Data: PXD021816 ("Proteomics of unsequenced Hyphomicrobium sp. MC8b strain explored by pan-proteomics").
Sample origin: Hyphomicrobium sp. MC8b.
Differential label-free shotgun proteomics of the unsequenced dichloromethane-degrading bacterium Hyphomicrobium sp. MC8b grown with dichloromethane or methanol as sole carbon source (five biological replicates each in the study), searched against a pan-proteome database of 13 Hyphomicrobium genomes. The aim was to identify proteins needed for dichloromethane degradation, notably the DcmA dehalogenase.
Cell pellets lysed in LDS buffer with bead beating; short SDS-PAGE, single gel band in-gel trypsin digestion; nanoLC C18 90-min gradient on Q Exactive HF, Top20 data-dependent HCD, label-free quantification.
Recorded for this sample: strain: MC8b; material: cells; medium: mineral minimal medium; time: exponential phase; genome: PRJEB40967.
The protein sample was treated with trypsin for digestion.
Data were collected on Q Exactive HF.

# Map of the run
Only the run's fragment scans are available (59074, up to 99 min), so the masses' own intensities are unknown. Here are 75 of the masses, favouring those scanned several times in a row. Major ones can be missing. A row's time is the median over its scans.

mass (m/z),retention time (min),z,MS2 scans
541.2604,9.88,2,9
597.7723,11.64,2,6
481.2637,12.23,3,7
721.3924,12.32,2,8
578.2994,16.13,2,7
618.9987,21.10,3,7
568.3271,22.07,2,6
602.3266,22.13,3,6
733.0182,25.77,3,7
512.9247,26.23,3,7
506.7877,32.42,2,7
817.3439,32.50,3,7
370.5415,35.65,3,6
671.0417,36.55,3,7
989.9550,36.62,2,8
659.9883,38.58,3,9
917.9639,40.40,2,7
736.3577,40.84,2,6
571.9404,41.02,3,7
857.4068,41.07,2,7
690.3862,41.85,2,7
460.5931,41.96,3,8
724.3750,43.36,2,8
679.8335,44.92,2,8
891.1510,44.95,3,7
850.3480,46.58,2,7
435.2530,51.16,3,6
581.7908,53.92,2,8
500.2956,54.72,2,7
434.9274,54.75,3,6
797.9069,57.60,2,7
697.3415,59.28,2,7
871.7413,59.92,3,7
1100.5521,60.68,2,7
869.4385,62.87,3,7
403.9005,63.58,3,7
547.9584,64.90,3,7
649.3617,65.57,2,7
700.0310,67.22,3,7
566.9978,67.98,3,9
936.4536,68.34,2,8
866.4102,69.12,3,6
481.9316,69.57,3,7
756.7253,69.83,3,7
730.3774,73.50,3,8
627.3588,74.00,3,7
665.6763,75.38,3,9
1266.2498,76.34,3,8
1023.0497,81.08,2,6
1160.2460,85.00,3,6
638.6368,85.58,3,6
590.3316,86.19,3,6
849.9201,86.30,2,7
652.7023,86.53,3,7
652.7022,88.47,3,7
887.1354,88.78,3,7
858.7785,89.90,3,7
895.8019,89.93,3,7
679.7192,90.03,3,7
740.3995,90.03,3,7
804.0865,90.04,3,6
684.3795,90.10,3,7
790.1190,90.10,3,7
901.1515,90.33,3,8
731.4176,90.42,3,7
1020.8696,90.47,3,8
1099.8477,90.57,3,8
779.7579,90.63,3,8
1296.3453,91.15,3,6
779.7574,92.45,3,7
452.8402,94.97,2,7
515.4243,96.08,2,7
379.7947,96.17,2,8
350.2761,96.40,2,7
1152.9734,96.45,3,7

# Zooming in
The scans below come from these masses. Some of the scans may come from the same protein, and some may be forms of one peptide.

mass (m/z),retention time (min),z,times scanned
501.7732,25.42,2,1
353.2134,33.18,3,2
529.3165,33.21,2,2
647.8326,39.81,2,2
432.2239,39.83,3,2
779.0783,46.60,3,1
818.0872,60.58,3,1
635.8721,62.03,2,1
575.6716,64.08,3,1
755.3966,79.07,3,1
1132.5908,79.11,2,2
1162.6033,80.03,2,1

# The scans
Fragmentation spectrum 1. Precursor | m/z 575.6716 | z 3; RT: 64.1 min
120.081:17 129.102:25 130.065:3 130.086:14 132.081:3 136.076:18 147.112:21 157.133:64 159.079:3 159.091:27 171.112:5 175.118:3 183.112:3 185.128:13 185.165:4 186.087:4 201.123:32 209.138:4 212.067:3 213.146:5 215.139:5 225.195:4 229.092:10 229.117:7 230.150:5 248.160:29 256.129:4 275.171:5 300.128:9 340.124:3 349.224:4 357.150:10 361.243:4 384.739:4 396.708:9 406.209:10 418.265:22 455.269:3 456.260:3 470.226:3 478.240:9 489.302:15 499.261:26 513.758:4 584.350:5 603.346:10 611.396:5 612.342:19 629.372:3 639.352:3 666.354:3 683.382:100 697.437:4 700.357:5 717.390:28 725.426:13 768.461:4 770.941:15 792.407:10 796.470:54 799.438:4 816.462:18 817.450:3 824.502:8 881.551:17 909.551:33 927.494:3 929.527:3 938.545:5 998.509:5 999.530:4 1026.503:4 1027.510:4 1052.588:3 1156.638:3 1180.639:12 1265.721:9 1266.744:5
Best candidate: ALGGRLDILVNNAGLTK
Assignment confidence: firm
From: 3-oxoacyl-[acyl-carrier-protein] reductase (SAMN04488557_3991, A0A1I7NWK5, Hyphomicrobium facile)
Peak annotations: 129.102 y1-H2O; 130.086 y1-NH3; 147.112 y1; 157.133 a2; 171.112 LG internal; 185.128 b2; 186.087 NA internal; 201.123 y4-NH3^2; 215.139 LT internal; 229.092 NN internal; 229.117 LD internal; 230.150 y2-H2O; 248.160 y2; 300.128 NNA internal; 357.150 NNAG internal; 361.243 y3; 418.265 y4; 455.269 b5; 489.302 y5; 603.346 y6; 666.354 b7-NH3; 683.382 b7; 700.357 y7-NH3; 717.390 y7; 770.941 y15^2; 796.470 b8; 799.438 y8-NH3; 816.462 y8; 881.551 a9; 909.551 b9; 929.527 y9

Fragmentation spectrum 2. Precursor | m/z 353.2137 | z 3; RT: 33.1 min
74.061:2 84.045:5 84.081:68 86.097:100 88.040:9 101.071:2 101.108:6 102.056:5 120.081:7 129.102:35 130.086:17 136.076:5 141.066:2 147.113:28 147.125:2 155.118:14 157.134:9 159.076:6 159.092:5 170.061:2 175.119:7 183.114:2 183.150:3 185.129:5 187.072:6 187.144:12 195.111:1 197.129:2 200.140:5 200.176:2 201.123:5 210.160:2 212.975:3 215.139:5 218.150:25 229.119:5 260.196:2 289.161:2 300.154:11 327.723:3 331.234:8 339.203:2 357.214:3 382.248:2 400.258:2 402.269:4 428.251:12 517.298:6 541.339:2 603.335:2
Best candidate: KVEALDALAK
Assignment confidence: firm
From: 3-oxoacyl-[acyl-carrier-protein] reductase (SAMN04488557_3991, A0A1I7NWK5, Hyphomicrobium facile)
Peak annotations: 74.061 y1^2; 84.045 imm. E-H2O; 84.081 imm. K-NH3; 86.097 imm. L/I; 88.040 imm. D; 101.108 a1; 102.056 imm. E; 129.102 y1-H2O; 130.086 y1-NH3; 147.113 y1; 157.134 AL-CO internal; 159.076 DA-CO internal; 185.129 AL internal; 187.072 DA internal; 200.140 y2-H2O; 200.176 a2; 201.123 y2-NH3; 210.160 b2-H2O; 218.150 y2; 229.119 VE internal; 300.154 VEA internal; 331.234 y3; 339.203 b3-H2O; 357.214 b3; 400.258 a4; 402.269 y4; 428.251 b4; 517.298 y5; 541.339 b5

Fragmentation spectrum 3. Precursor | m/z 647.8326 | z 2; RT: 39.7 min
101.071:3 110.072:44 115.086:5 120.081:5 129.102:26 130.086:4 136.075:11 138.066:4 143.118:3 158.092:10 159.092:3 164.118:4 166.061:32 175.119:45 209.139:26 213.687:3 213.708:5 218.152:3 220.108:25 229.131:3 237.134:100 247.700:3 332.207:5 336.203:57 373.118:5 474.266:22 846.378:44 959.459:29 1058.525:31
Best candidate: VHVLPC(cam)DLADR
Assignment confidence: firm
From: a variant or close relative of 3-oxoacyl-[acyl-carrier-protein] reductase (SAMN04488557_3991, A0A1I7NWK5, Hyphomicrobium facile)
Peak annotations: 110.072 imm. H; 158.092 y1-NH3; 175.119 y1; 209.139 a2; 237.134 b2; 336.203 b3; 373.118 PC(cam)D internal; 474.266 y4; 846.378 y7; 959.459 y8; 1058.525 y9

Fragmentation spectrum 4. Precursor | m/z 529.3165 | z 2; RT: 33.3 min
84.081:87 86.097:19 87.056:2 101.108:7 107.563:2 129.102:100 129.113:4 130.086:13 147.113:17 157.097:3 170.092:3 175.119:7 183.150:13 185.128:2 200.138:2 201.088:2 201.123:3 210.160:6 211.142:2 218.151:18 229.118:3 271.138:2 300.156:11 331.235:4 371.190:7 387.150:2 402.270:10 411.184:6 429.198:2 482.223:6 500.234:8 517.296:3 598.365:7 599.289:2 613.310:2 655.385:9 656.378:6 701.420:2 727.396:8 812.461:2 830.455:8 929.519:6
The same neutral mass as scan 2, at another charge and at about the same time. Recurring here: that scan's y1, y2, y3, y4 and y5.
Best candidate: KVEALDALAK
Assignment confidence: firm
From: 3-oxoacyl-[acyl-carrier-protein] reductase (SAMN04488557_3991, A0A1I7NWK5, Hyphomicrobium facile)
Peak annotations: 84.081 imm. K-NH3; 86.097 imm. L/I; 101.108 a1; 129.102 y1-H2O; 130.086 y1-NH3; 147.113 y1; 200.138 y2-H2O; 201.123 y2-NH3; 210.160 b2-H2O; 211.142 b2-NH3; 218.151 y2; 300.156 VEA internal; 331.235 y3; 371.190 ALDA internal; 402.270 y4; 429.198 EALD internal; 517.296 y5; 701.420 y7; 727.396 b7; 812.461 y8-H2O; 830.455 y8; 929.519 y9

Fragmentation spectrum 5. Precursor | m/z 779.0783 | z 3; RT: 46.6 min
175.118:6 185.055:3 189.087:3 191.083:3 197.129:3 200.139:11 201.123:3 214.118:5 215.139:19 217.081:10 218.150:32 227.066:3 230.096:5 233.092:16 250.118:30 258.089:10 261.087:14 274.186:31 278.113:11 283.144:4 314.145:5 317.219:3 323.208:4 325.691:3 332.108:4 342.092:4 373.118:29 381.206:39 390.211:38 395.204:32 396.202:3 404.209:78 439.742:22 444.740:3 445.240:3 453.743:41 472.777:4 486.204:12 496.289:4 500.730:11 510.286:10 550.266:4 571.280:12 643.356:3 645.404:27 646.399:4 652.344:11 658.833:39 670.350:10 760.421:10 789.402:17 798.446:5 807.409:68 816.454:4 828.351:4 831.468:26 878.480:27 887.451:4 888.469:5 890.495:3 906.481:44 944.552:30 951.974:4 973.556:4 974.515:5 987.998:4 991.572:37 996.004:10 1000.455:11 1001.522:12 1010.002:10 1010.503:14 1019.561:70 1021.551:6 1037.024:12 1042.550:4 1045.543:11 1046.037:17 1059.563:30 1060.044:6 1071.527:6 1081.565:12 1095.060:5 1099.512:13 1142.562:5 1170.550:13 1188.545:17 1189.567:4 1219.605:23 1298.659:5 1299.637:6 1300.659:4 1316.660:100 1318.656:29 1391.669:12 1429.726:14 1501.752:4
Best candidate: ELGDRVHVLPC(cam)DLADR(me)ASVAK
Assignment confidence: good
From: a variant or close relative of 3-oxoacyl-[acyl-carrier-protein] reductase (SAMN04488557_3991, A0A1I7NWK5, Hyphomicrobium facile)
Peak annotations: 200.139 y2-H2O; 201.123 y2-NH3; 215.139 a2; 218.150 y2; 230.096 PC(cam)-CO internal; 258.089 PC(cam) internal; 317.219 y3; 323.208 y6^2; 373.118 PC(cam)D internal; 395.204 b7-H2O^2; 404.209 b7^2; 444.740 b8-H2O^2; 445.240 b8-H2O^2+i; 453.743 b8^2; 472.777 y9^2; 486.204 LPC(cam)D internal; 510.286 b9^2; 571.280 b5; 645.404 y6; 652.344 b6-H2O; 658.833 y12^2; 670.350 b6; 760.421 y7; 789.402 b7-H2O; 807.409 b7; 831.468 y8; 878.480 a8; 888.469 b8-H2O; 906.481 b8; 944.552 y9; 991.572 a9; 1010.002 b18^2; 1010.503 b18^2+i; 1019.561 b9; 1042.550 y10-NH3; 1095.060 b20^2; 1219.605 y11; 1298.659 y12-H2O; 1299.637 y12-NH3; 1316.660 y12; 1391.669 b12

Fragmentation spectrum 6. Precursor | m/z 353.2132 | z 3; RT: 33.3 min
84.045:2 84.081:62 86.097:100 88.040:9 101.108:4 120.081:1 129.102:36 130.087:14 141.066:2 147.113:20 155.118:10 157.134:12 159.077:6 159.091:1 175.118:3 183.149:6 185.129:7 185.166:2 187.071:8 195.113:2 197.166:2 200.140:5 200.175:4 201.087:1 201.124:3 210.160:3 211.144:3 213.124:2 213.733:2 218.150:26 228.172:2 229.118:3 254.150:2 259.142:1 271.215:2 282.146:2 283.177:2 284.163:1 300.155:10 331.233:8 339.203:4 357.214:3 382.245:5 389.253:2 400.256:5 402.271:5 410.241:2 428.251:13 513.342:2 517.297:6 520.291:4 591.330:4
The same neutral mass as scan 4, at another charge and at about the same time. Shared peaks include that scan's y1, y2, y3, y4 and y5.
Best candidate: KVEALDALAK
Assignment confidence: firm
From: 3-oxoacyl-[acyl-carrier-protein] reductase (SAMN04488557_3991, A0A1I7NWK5, Hyphomicrobium facile)
Peak annotations: 84.045 imm. E-H2O; 84.081 imm. K-NH3; 86.097 imm. L/I; 88.040 imm. D; 101.108 a1; 129.102 y1-H2O; 130.087 y1-NH3; 147.113 y1; 157.134 AL-CO internal; 159.077 DA-CO internal; 185.129 AL internal; 187.071 DA internal; 200.140 y2-H2O; 200.175 a2; 201.087 EA internal; 201.124 y2-NH3; 210.160 b2-H2O; 211.144 b2-NH3; 218.150 y2; 228.172 b2; 229.118 VE internal; 282.146 VEA-H2O internal; 300.155 VEA internal; 331.233 y3; 339.203 b3-H2O; 357.214 b3; 400.256 a4; 402.271 y4; 410.241 b4-H2O; 428.251 b4; 517.297 y5

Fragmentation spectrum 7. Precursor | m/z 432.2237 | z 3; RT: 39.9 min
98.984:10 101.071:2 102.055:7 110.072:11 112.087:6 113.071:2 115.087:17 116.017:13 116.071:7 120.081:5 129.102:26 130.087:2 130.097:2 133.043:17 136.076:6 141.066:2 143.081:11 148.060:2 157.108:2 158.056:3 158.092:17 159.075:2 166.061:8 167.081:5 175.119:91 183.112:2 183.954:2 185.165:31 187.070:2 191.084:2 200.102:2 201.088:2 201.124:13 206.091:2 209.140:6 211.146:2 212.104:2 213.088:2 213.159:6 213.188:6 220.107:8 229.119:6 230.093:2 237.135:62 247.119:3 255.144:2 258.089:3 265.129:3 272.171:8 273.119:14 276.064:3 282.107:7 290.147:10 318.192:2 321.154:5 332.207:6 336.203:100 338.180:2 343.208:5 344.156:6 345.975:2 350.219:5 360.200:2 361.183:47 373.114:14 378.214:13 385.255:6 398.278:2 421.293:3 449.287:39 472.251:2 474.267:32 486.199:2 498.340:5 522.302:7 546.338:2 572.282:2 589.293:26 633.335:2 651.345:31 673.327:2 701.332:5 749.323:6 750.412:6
The same neutral mass as scan 3, at another charge and at about the same time. Shared peaks include scan 3's b2, b3, y1 and y4.
Best candidate: VHVLPC(cam)DLADR
Assignment confidence: firm
From: a variant or close relative of 3-oxoacyl-[acyl-carrier-protein] reductase (SAMN04488557_3991, A0A1I7NWK5, Hyphomicrobium facile)
Peak annotations: 110.072 imm. H; 112.087 imm. R-NH3; 133.043 imm. C(cam); 157.108 y1-H2O; 158.092 y1-NH3; 159.075 AD-CO internal; 175.119 y1; 185.165 VL-CO internal; 187.070 AD internal; 201.124 DL-CO internal; 209.140 a2; 211.146 LP internal; 213.159 VL internal; 229.119 DL internal; 237.135 b2; 258.089 PC(cam) internal; 273.119 y2-NH3; 276.064 C(cam)D internal; 290.147 y2; 318.192 b3-H2O; 336.203 b3; 344.156 y3-NH3; 350.219 HVL internal; 361.183 y3; 373.114 PC(cam)D internal; 421.293 a4; 449.287 b4; 474.267 y4; 486.199 LPC(cam)D internal; 546.338 b5; 589.293 y5; 749.323 y6

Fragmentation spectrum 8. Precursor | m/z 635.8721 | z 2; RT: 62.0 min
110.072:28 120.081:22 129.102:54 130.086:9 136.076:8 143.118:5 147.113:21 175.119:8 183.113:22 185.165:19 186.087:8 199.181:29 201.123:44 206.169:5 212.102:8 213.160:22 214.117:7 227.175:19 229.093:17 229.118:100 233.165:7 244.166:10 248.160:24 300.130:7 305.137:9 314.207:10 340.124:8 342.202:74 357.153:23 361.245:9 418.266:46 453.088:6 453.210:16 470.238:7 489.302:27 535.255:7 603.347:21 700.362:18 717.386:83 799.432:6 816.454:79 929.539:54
Relative to scan 1, the neutral mass is about 454.26 Da lighter. Recurring here: scan 1's y2, y3, y4, y5, y6, y7, y8 and y9. Moved by the same mass: that scan's b7 to 229.118 (b2 here), b8 to 342.202 (b3 here).
Best candidate: LDILVNNAGLTK
Assignment confidence: firm
From: 3-oxoacyl-[acyl-carrier-protein] reductase (SAMN04488557_3991, A0A1I7NWK5, Hyphomicrobium facile)
Peak annotations: 129.102 y1-H2O; 130.086 y1-NH3; 147.113 y1; 185.165 LV-CO internal; 186.087 NA internal; 199.181 IL-CO internal; 201.123 a2; 213.160 LV internal; 214.117 VN internal; 227.175 IL internal; 229.093 NN internal; 229.118 b2; 248.160 y2; 300.130 NNA internal; 314.207 a3; 342.202 b3; 357.153 NNAG internal; 361.245 y3; 418.266 y4; 489.302 y5; 603.347 y6; 700.362 y7-NH3; 717.386 y7; 799.432 y8-NH3; 816.454 y8; 929.539 y9

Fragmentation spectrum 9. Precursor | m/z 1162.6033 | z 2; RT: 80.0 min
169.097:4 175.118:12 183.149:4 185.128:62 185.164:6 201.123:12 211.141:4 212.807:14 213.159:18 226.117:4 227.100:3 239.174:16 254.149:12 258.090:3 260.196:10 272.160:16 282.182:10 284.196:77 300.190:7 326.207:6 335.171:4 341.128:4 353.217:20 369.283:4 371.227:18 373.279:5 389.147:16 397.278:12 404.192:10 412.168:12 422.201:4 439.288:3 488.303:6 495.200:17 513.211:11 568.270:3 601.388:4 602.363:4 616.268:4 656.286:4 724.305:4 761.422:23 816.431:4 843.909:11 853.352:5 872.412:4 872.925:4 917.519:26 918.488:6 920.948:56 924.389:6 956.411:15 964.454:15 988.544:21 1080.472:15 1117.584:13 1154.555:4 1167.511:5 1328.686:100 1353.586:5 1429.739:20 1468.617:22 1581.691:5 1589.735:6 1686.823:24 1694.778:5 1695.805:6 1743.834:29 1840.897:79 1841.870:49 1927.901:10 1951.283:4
Best candidate: AIVLSPGPC(cam)TPNEAGVC(cam)LDLIK
Assignment confidence: firm
From: Anthranilate synthase, component II (SAMN04488557_3913, A0A1I7NW47, Hyphomicrobium facile)
Peak annotations: 185.128 b2; 185.164 IV-CO internal; 201.123 LS internal; 213.159 IV internal; 258.090 PC(cam) internal; 260.196 y2; 282.182 VLS-H2O internal; 284.196 b3; 300.190 VLS internal; 369.283 a4; 373.279 y3; 389.147 C(cam)LD internal; 397.278 b4; 488.303 y4; 513.211 PGPC(cam)T internal; 568.270 PNEAGV internal; 601.388 y5; 761.422 y6; 843.909 y15^2; 872.412 y16^2; 917.519 y8; 920.948 y17^2; 964.454 y18^2; 988.544 y9; 1117.584 y10; 1328.686 y12; 1429.739 y13; 1589.735 y14; 1686.823 y15; 1743.834 y16; 1840.897 y17; 1927.901 y18

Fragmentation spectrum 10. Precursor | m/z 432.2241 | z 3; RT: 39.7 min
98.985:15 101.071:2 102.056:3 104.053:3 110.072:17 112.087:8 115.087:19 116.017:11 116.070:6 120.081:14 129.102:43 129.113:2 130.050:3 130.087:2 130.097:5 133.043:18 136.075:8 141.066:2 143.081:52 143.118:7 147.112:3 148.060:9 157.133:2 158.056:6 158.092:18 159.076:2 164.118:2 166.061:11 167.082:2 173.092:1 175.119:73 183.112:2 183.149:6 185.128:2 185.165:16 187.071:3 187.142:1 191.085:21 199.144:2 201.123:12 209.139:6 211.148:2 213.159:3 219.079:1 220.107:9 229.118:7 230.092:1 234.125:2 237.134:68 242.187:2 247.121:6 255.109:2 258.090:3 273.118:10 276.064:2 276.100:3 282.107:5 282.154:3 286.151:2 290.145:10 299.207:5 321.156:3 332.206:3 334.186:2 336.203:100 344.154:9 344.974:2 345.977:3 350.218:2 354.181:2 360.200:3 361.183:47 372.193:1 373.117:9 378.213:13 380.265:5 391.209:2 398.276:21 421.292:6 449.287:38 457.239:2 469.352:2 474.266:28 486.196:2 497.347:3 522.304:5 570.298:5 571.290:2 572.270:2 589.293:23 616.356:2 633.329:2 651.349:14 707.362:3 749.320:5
The same neutral mass as scan 3, at another charge and at about the same time. The peaks in common include that scan's b2, b3, y1 and y4.
Best candidate: VHVLPC(cam)DLADR
Assignment confidence: firm
From: a variant or close relative of 3-oxoacyl-[acyl-carrier-protein] reductase (SAMN04488557_3991, A0A1I7NWK5, Hyphomicrobium facile)
Peak annotations: 110.072 imm. H; 112.087 imm. R-NH3; 129.113 imm. R; 133.043 imm. C(cam); 157.133 LA-CO internal; 158.092 y1-NH3; 159.076 AD-CO internal; 175.119 y1; 185.128 LA internal; 185.165 VL-CO internal; 187.071 AD internal; 201.123 DL-CO internal; 209.139 a2; 213.159 VL internal; 229.118 DL internal; 237.134 b2; 258.090 PC(cam) internal; 273.118 y2-NH3; 276.064 C(cam)D internal; 290.145 y2; 336.203 b3; 344.154 y3-NH3; 350.218 HVL internal; 361.183 y3; 373.117 PC(cam)D internal; 421.292 a4; 449.287 b4; 457.239 y4-NH3; 474.266 y4; 572.270 y5-NH3; 589.293 y5; 749.320 y6

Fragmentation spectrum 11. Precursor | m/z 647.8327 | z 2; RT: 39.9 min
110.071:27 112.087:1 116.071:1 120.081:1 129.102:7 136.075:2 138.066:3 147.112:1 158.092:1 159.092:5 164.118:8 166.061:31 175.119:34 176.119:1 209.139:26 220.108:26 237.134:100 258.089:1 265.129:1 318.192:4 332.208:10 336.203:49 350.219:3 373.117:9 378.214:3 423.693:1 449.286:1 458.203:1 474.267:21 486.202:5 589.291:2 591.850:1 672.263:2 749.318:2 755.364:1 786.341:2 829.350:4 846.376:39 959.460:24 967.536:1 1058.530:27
Same precursor as scan 3 and at about the same time. Recurring here: scan 3's b2, b3, y1, y4, y7, y8 and y9.
Best candidate: VHVLPC(cam)DLADR
Assignment confidence: firm
From: a variant or close relative of 3-oxoacyl-[acyl-carrier-protein] reductase (SAMN04488557_3991, A0A1I7NWK5, Hyphomicrobium facile)
Peak annotations: 110.071 imm. H; 112.087 imm. R-NH3; 158.092 y1-NH3; 175.119 y1; 209.139 a2; 237.134 b2; 258.089 PC(cam) internal; 318.192 b3-H2O; 336.203 b3; 350.219 HVL internal; 373.117 PC(cam)D internal; 423.693 y7^2; 449.286 b4; 474.267 y4; 486.202 LPC(cam)D internal; 589.291 y5; 672.263 PC(cam)DLAD internal; 749.318 y6; 829.350 y7-NH3; 846.376 y7; 959.460 y8; 1058.530 y9

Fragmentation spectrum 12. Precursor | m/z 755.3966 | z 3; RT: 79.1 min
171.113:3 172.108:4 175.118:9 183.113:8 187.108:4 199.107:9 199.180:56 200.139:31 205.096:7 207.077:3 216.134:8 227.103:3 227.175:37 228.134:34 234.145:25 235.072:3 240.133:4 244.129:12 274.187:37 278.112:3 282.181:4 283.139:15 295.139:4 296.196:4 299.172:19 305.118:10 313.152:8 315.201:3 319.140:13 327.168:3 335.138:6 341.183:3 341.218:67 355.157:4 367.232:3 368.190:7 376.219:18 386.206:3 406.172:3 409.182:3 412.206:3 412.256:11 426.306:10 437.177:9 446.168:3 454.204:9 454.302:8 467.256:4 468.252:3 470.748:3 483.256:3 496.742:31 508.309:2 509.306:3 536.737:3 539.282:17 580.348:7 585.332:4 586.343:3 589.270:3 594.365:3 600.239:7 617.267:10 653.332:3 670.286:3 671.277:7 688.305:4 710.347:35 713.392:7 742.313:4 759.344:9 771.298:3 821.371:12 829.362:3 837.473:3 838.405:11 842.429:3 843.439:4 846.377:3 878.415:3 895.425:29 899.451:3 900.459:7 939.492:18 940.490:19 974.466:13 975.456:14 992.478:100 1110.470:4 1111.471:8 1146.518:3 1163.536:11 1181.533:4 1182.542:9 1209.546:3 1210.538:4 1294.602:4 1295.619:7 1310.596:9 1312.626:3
Best candidate: IINIASVSGVFGNPGQGNYAASK
Assignment confidence: firm
From: 3-oxoacyl-[acyl-carrier-protein] reductase (SAMN04488557_3991, A0A1I7NWK5, Hyphomicrobium facile)
Peak annotations: 187.108 SV internal; 199.180 a2; 200.139 IN-CO internal; 205.096 FG internal; 216.134 y2-H2O; 227.175 b2; 228.134 IN internal; 234.145 y2; 244.129 VSG internal; 278.112 NY internal; 283.139 PGQ internal; 299.172 NIA internal; 319.140 FGN internal; 327.168 y6^2; 341.218 b3; 376.219 y4; 406.172 GNYA internal; 412.256 INIA internal; 426.306 a4; 454.204 PGQGN internal; 454.302 b4; 496.742 y10^2; 508.309 b5-NH3; 539.282 y5; 594.365 b6-H2O; 617.267 PGQGNY internal; 710.347 y7; 821.371 y8-NH3; 838.405 y8; 895.425 y9; 974.466 y10-H2O; 975.456 y10-NH3; 992.478 y10; 1146.518 y12-NH3; 1163.536 y12

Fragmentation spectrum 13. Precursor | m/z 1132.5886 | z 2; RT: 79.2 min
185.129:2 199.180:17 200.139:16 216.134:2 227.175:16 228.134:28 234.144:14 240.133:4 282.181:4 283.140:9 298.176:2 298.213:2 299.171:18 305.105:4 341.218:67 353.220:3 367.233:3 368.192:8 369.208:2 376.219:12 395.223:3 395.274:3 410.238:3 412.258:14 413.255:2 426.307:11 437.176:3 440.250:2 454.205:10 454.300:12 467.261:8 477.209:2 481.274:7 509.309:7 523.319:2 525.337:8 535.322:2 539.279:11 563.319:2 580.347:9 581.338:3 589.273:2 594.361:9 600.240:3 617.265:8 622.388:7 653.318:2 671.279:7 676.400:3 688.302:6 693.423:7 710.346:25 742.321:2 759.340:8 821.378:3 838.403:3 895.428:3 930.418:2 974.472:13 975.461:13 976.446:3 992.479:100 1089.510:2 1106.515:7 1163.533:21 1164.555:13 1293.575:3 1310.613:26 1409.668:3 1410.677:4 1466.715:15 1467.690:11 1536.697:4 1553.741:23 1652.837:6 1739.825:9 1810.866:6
The same neutral mass as scan 12, at another charge and at about the same time. The peaks in common include that scan's y2, y4, y5, y7, y8, y9, y10 and y12.
Best candidate: IINIASVSGVFGNPGQGNYAASK
Assignment confidence: firm
From: 3-oxoacyl-[acyl-carrier-protein] reductase (SAMN04488557_3991, A0A1I7NWK5, Hyphomicrobium facile)
Peak annotations: 185.129 IA internal; 199.180 a2; 200.139 IN-CO internal; 216.134 y2-H2O; 227.175 b2; 228.134 IN internal; 234.144 y2; 283.140 PGQ internal; 299.171 NIA internal; 341.218 b3; 376.219 y4; 426.307 a4; 454.205 PGQGN internal; 454.300 b4; 525.337 b5; 539.279 y5; 594.361 b6-H2O; 617.265 PGQGNY internal; 653.318 y6; 693.423 b7-H2O; 710.346 y7; 821.378 y8-NH3; 838.403 y8; 895.428 y9; 974.472 y10-H2O; 975.461 y10-NH3; 992.479 y10; 1089.510 y11-NH3; 1106.515 y11; 1163.533 y12; 1293.575 y13-NH3; 1310.613 y13; 1409.668 y14; 1410.677 y14+i; 1466.715 y15; 1536.697 y16-NH3; 1553.741 y16; 1739.825 y18; 1810.866 y19

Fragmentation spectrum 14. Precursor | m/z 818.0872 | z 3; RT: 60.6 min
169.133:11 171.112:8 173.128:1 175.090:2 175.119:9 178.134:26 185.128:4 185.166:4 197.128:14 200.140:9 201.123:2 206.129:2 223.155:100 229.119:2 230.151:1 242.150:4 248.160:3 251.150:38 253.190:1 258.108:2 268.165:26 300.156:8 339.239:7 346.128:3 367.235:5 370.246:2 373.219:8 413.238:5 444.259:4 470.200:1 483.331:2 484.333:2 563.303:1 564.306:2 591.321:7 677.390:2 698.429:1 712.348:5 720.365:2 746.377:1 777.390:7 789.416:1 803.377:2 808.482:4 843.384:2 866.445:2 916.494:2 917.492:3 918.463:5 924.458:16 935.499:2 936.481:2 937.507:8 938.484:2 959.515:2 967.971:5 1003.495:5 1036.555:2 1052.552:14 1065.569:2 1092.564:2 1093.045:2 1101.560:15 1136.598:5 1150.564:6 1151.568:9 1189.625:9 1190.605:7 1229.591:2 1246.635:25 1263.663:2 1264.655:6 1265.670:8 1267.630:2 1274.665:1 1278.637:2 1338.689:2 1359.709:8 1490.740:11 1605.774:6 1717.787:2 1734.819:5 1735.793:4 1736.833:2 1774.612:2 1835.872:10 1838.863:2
Best candidate: HIPVAVTEDMIGHKFGEFAPTR
Assignment confidence: firm
Peak annotations: 169.133 PV-CO internal; 171.112 VA internal; 173.128 VT-CO internal; 175.119 y1; 197.128 PV internal; 201.123 VT internal; 223.155 a2; 251.150 b2; 268.165 PVA internal; 367.235 PVAV internal; 373.219 y3; 444.259 y4; 591.321 y5; 720.365 y6; 777.390 y7; 924.458 y8; 967.971 y17^2; 1003.495 y18^2; 1052.552 y9; 1092.564 y20-H2O^2; 1093.045 y20-NH3^2; 1101.560 y20^2; 1189.625 y10; 1229.591 y11-NH3; 1246.635 y11; 1263.663 b12; 1359.709 y12; 1490.740 y13; 1605.774 y14; 1717.787 y15-NH3; 1734.819 y15; 1835.872 y16

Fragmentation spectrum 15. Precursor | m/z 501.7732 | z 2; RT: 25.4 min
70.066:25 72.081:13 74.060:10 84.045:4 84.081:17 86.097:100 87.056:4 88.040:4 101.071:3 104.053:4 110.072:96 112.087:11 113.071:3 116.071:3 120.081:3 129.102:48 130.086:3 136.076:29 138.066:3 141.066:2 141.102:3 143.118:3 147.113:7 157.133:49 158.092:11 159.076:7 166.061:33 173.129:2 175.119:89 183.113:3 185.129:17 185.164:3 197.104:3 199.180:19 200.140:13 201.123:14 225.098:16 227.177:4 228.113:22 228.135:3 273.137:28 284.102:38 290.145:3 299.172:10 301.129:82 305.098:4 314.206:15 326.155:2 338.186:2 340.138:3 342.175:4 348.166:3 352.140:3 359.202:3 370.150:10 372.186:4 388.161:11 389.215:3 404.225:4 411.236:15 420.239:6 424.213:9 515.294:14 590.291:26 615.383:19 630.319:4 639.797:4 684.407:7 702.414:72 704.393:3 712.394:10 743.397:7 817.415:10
Best candidate: YHSLIVDR
Assignment confidence: firm
From: Anthranilate synthase, component II (SAMN04488557_3913, A0A1I7NW47, Hyphomicrobium facile)
Peak annotations: 72.081 imm. V; 86.097 imm. L/I; 88.040 imm. D; 110.072 imm. H; 112.087 imm. R-NH3; 136.076 imm. Y; 158.092 y1-NH3; 173.129 SL-CO internal; 175.119 y1; 183.113 SL-H2O internal; 197.104 HS-CO internal; 199.180 LI-CO internal; 201.123 SL internal; 225.098 HS internal; 227.177 LI internal; 273.137 a2; 290.145 y2; 301.129 b2; 314.206 SLI internal; 370.150 b3-H2O; 372.186 y3-NH3; 388.161 b3; 389.215 y3; 411.236 y7-H2O^2; 420.239 y7^2; 615.383 y5; 684.407 y6-H2O; 702.414 y6

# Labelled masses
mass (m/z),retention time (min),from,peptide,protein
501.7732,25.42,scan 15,YHSLIVDR,"Anthranilate synthase, component II (A0A1I7NW47)"
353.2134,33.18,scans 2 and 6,KVEALDALAK,3-oxoacyl-[acyl-carrier-protein] reductase (A0A1I7NWK5)
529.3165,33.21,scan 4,KVEALDALAK,3-oxoacyl-[acyl-carrier-protein] reductase (A0A1I7NWK5)
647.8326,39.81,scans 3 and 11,VHVLPC(cam)DLADR,a variant or close relative of 3-oxoacyl-[acyl-carrier-protein] reductase (A0A1I7NWK5)
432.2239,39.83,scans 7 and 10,VHVLPC(cam)DLADR,a variant or close relative of 3-oxoacyl-[acyl-carrier-protein] reductase (A0A1I7NWK5)
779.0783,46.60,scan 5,ELGDRVHVLPC(cam)DLADR(me)ASVAK,a variant or close relative of 3-oxoacyl-[acyl-carrier-protein] reductase (A0A1I7NWK5)
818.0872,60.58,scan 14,HIPVAVTEDMIGHKFGEFAPTR,-
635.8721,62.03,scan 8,LDILVNNAGLTK,3-oxoacyl-[acyl-carrier-protein] reductase (A0A1I7NWK5)
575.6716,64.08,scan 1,ALGGRLDILVNNAGLTK,3-oxoacyl-[acyl-carrier-protein] reductase (A0A1I7NWK5)
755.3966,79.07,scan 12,IINIASVSGVFGNPGQGNYAASK,3-oxoacyl-[acyl-carrier-protein] reductase (A0A1I7NWK5)
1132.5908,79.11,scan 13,IINIASVSGVFGNPGQGNYAASK,3-oxoacyl-[acyl-carrier-protein] reductase (A0A1I7NWK5)
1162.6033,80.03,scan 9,AIVLSPGPC(cam)TPNEAGVC(cam)LDLIK,"Anthranilate synthase, component II (A0A1I7NW47)"

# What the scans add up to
- Scans 1, 2, 3, 4, 5, 6, 7, 8, 10, 11, 12 and 13: 6 peptides of 3-oxoacyl-[acyl-carrier-protein] reductase (SAMN04488557_3991, A0A1I7NWK5, Hyphomicrobium facile) or of its close relatives.
- Scans 9 and 15: 2 peptides of Anthranilate synthase, component II (SAMN04488557_3913, A0A1I7NW47, Hyphomicrobium facile). These scans cover residues 46-67 and 127-134 of its 198 residues.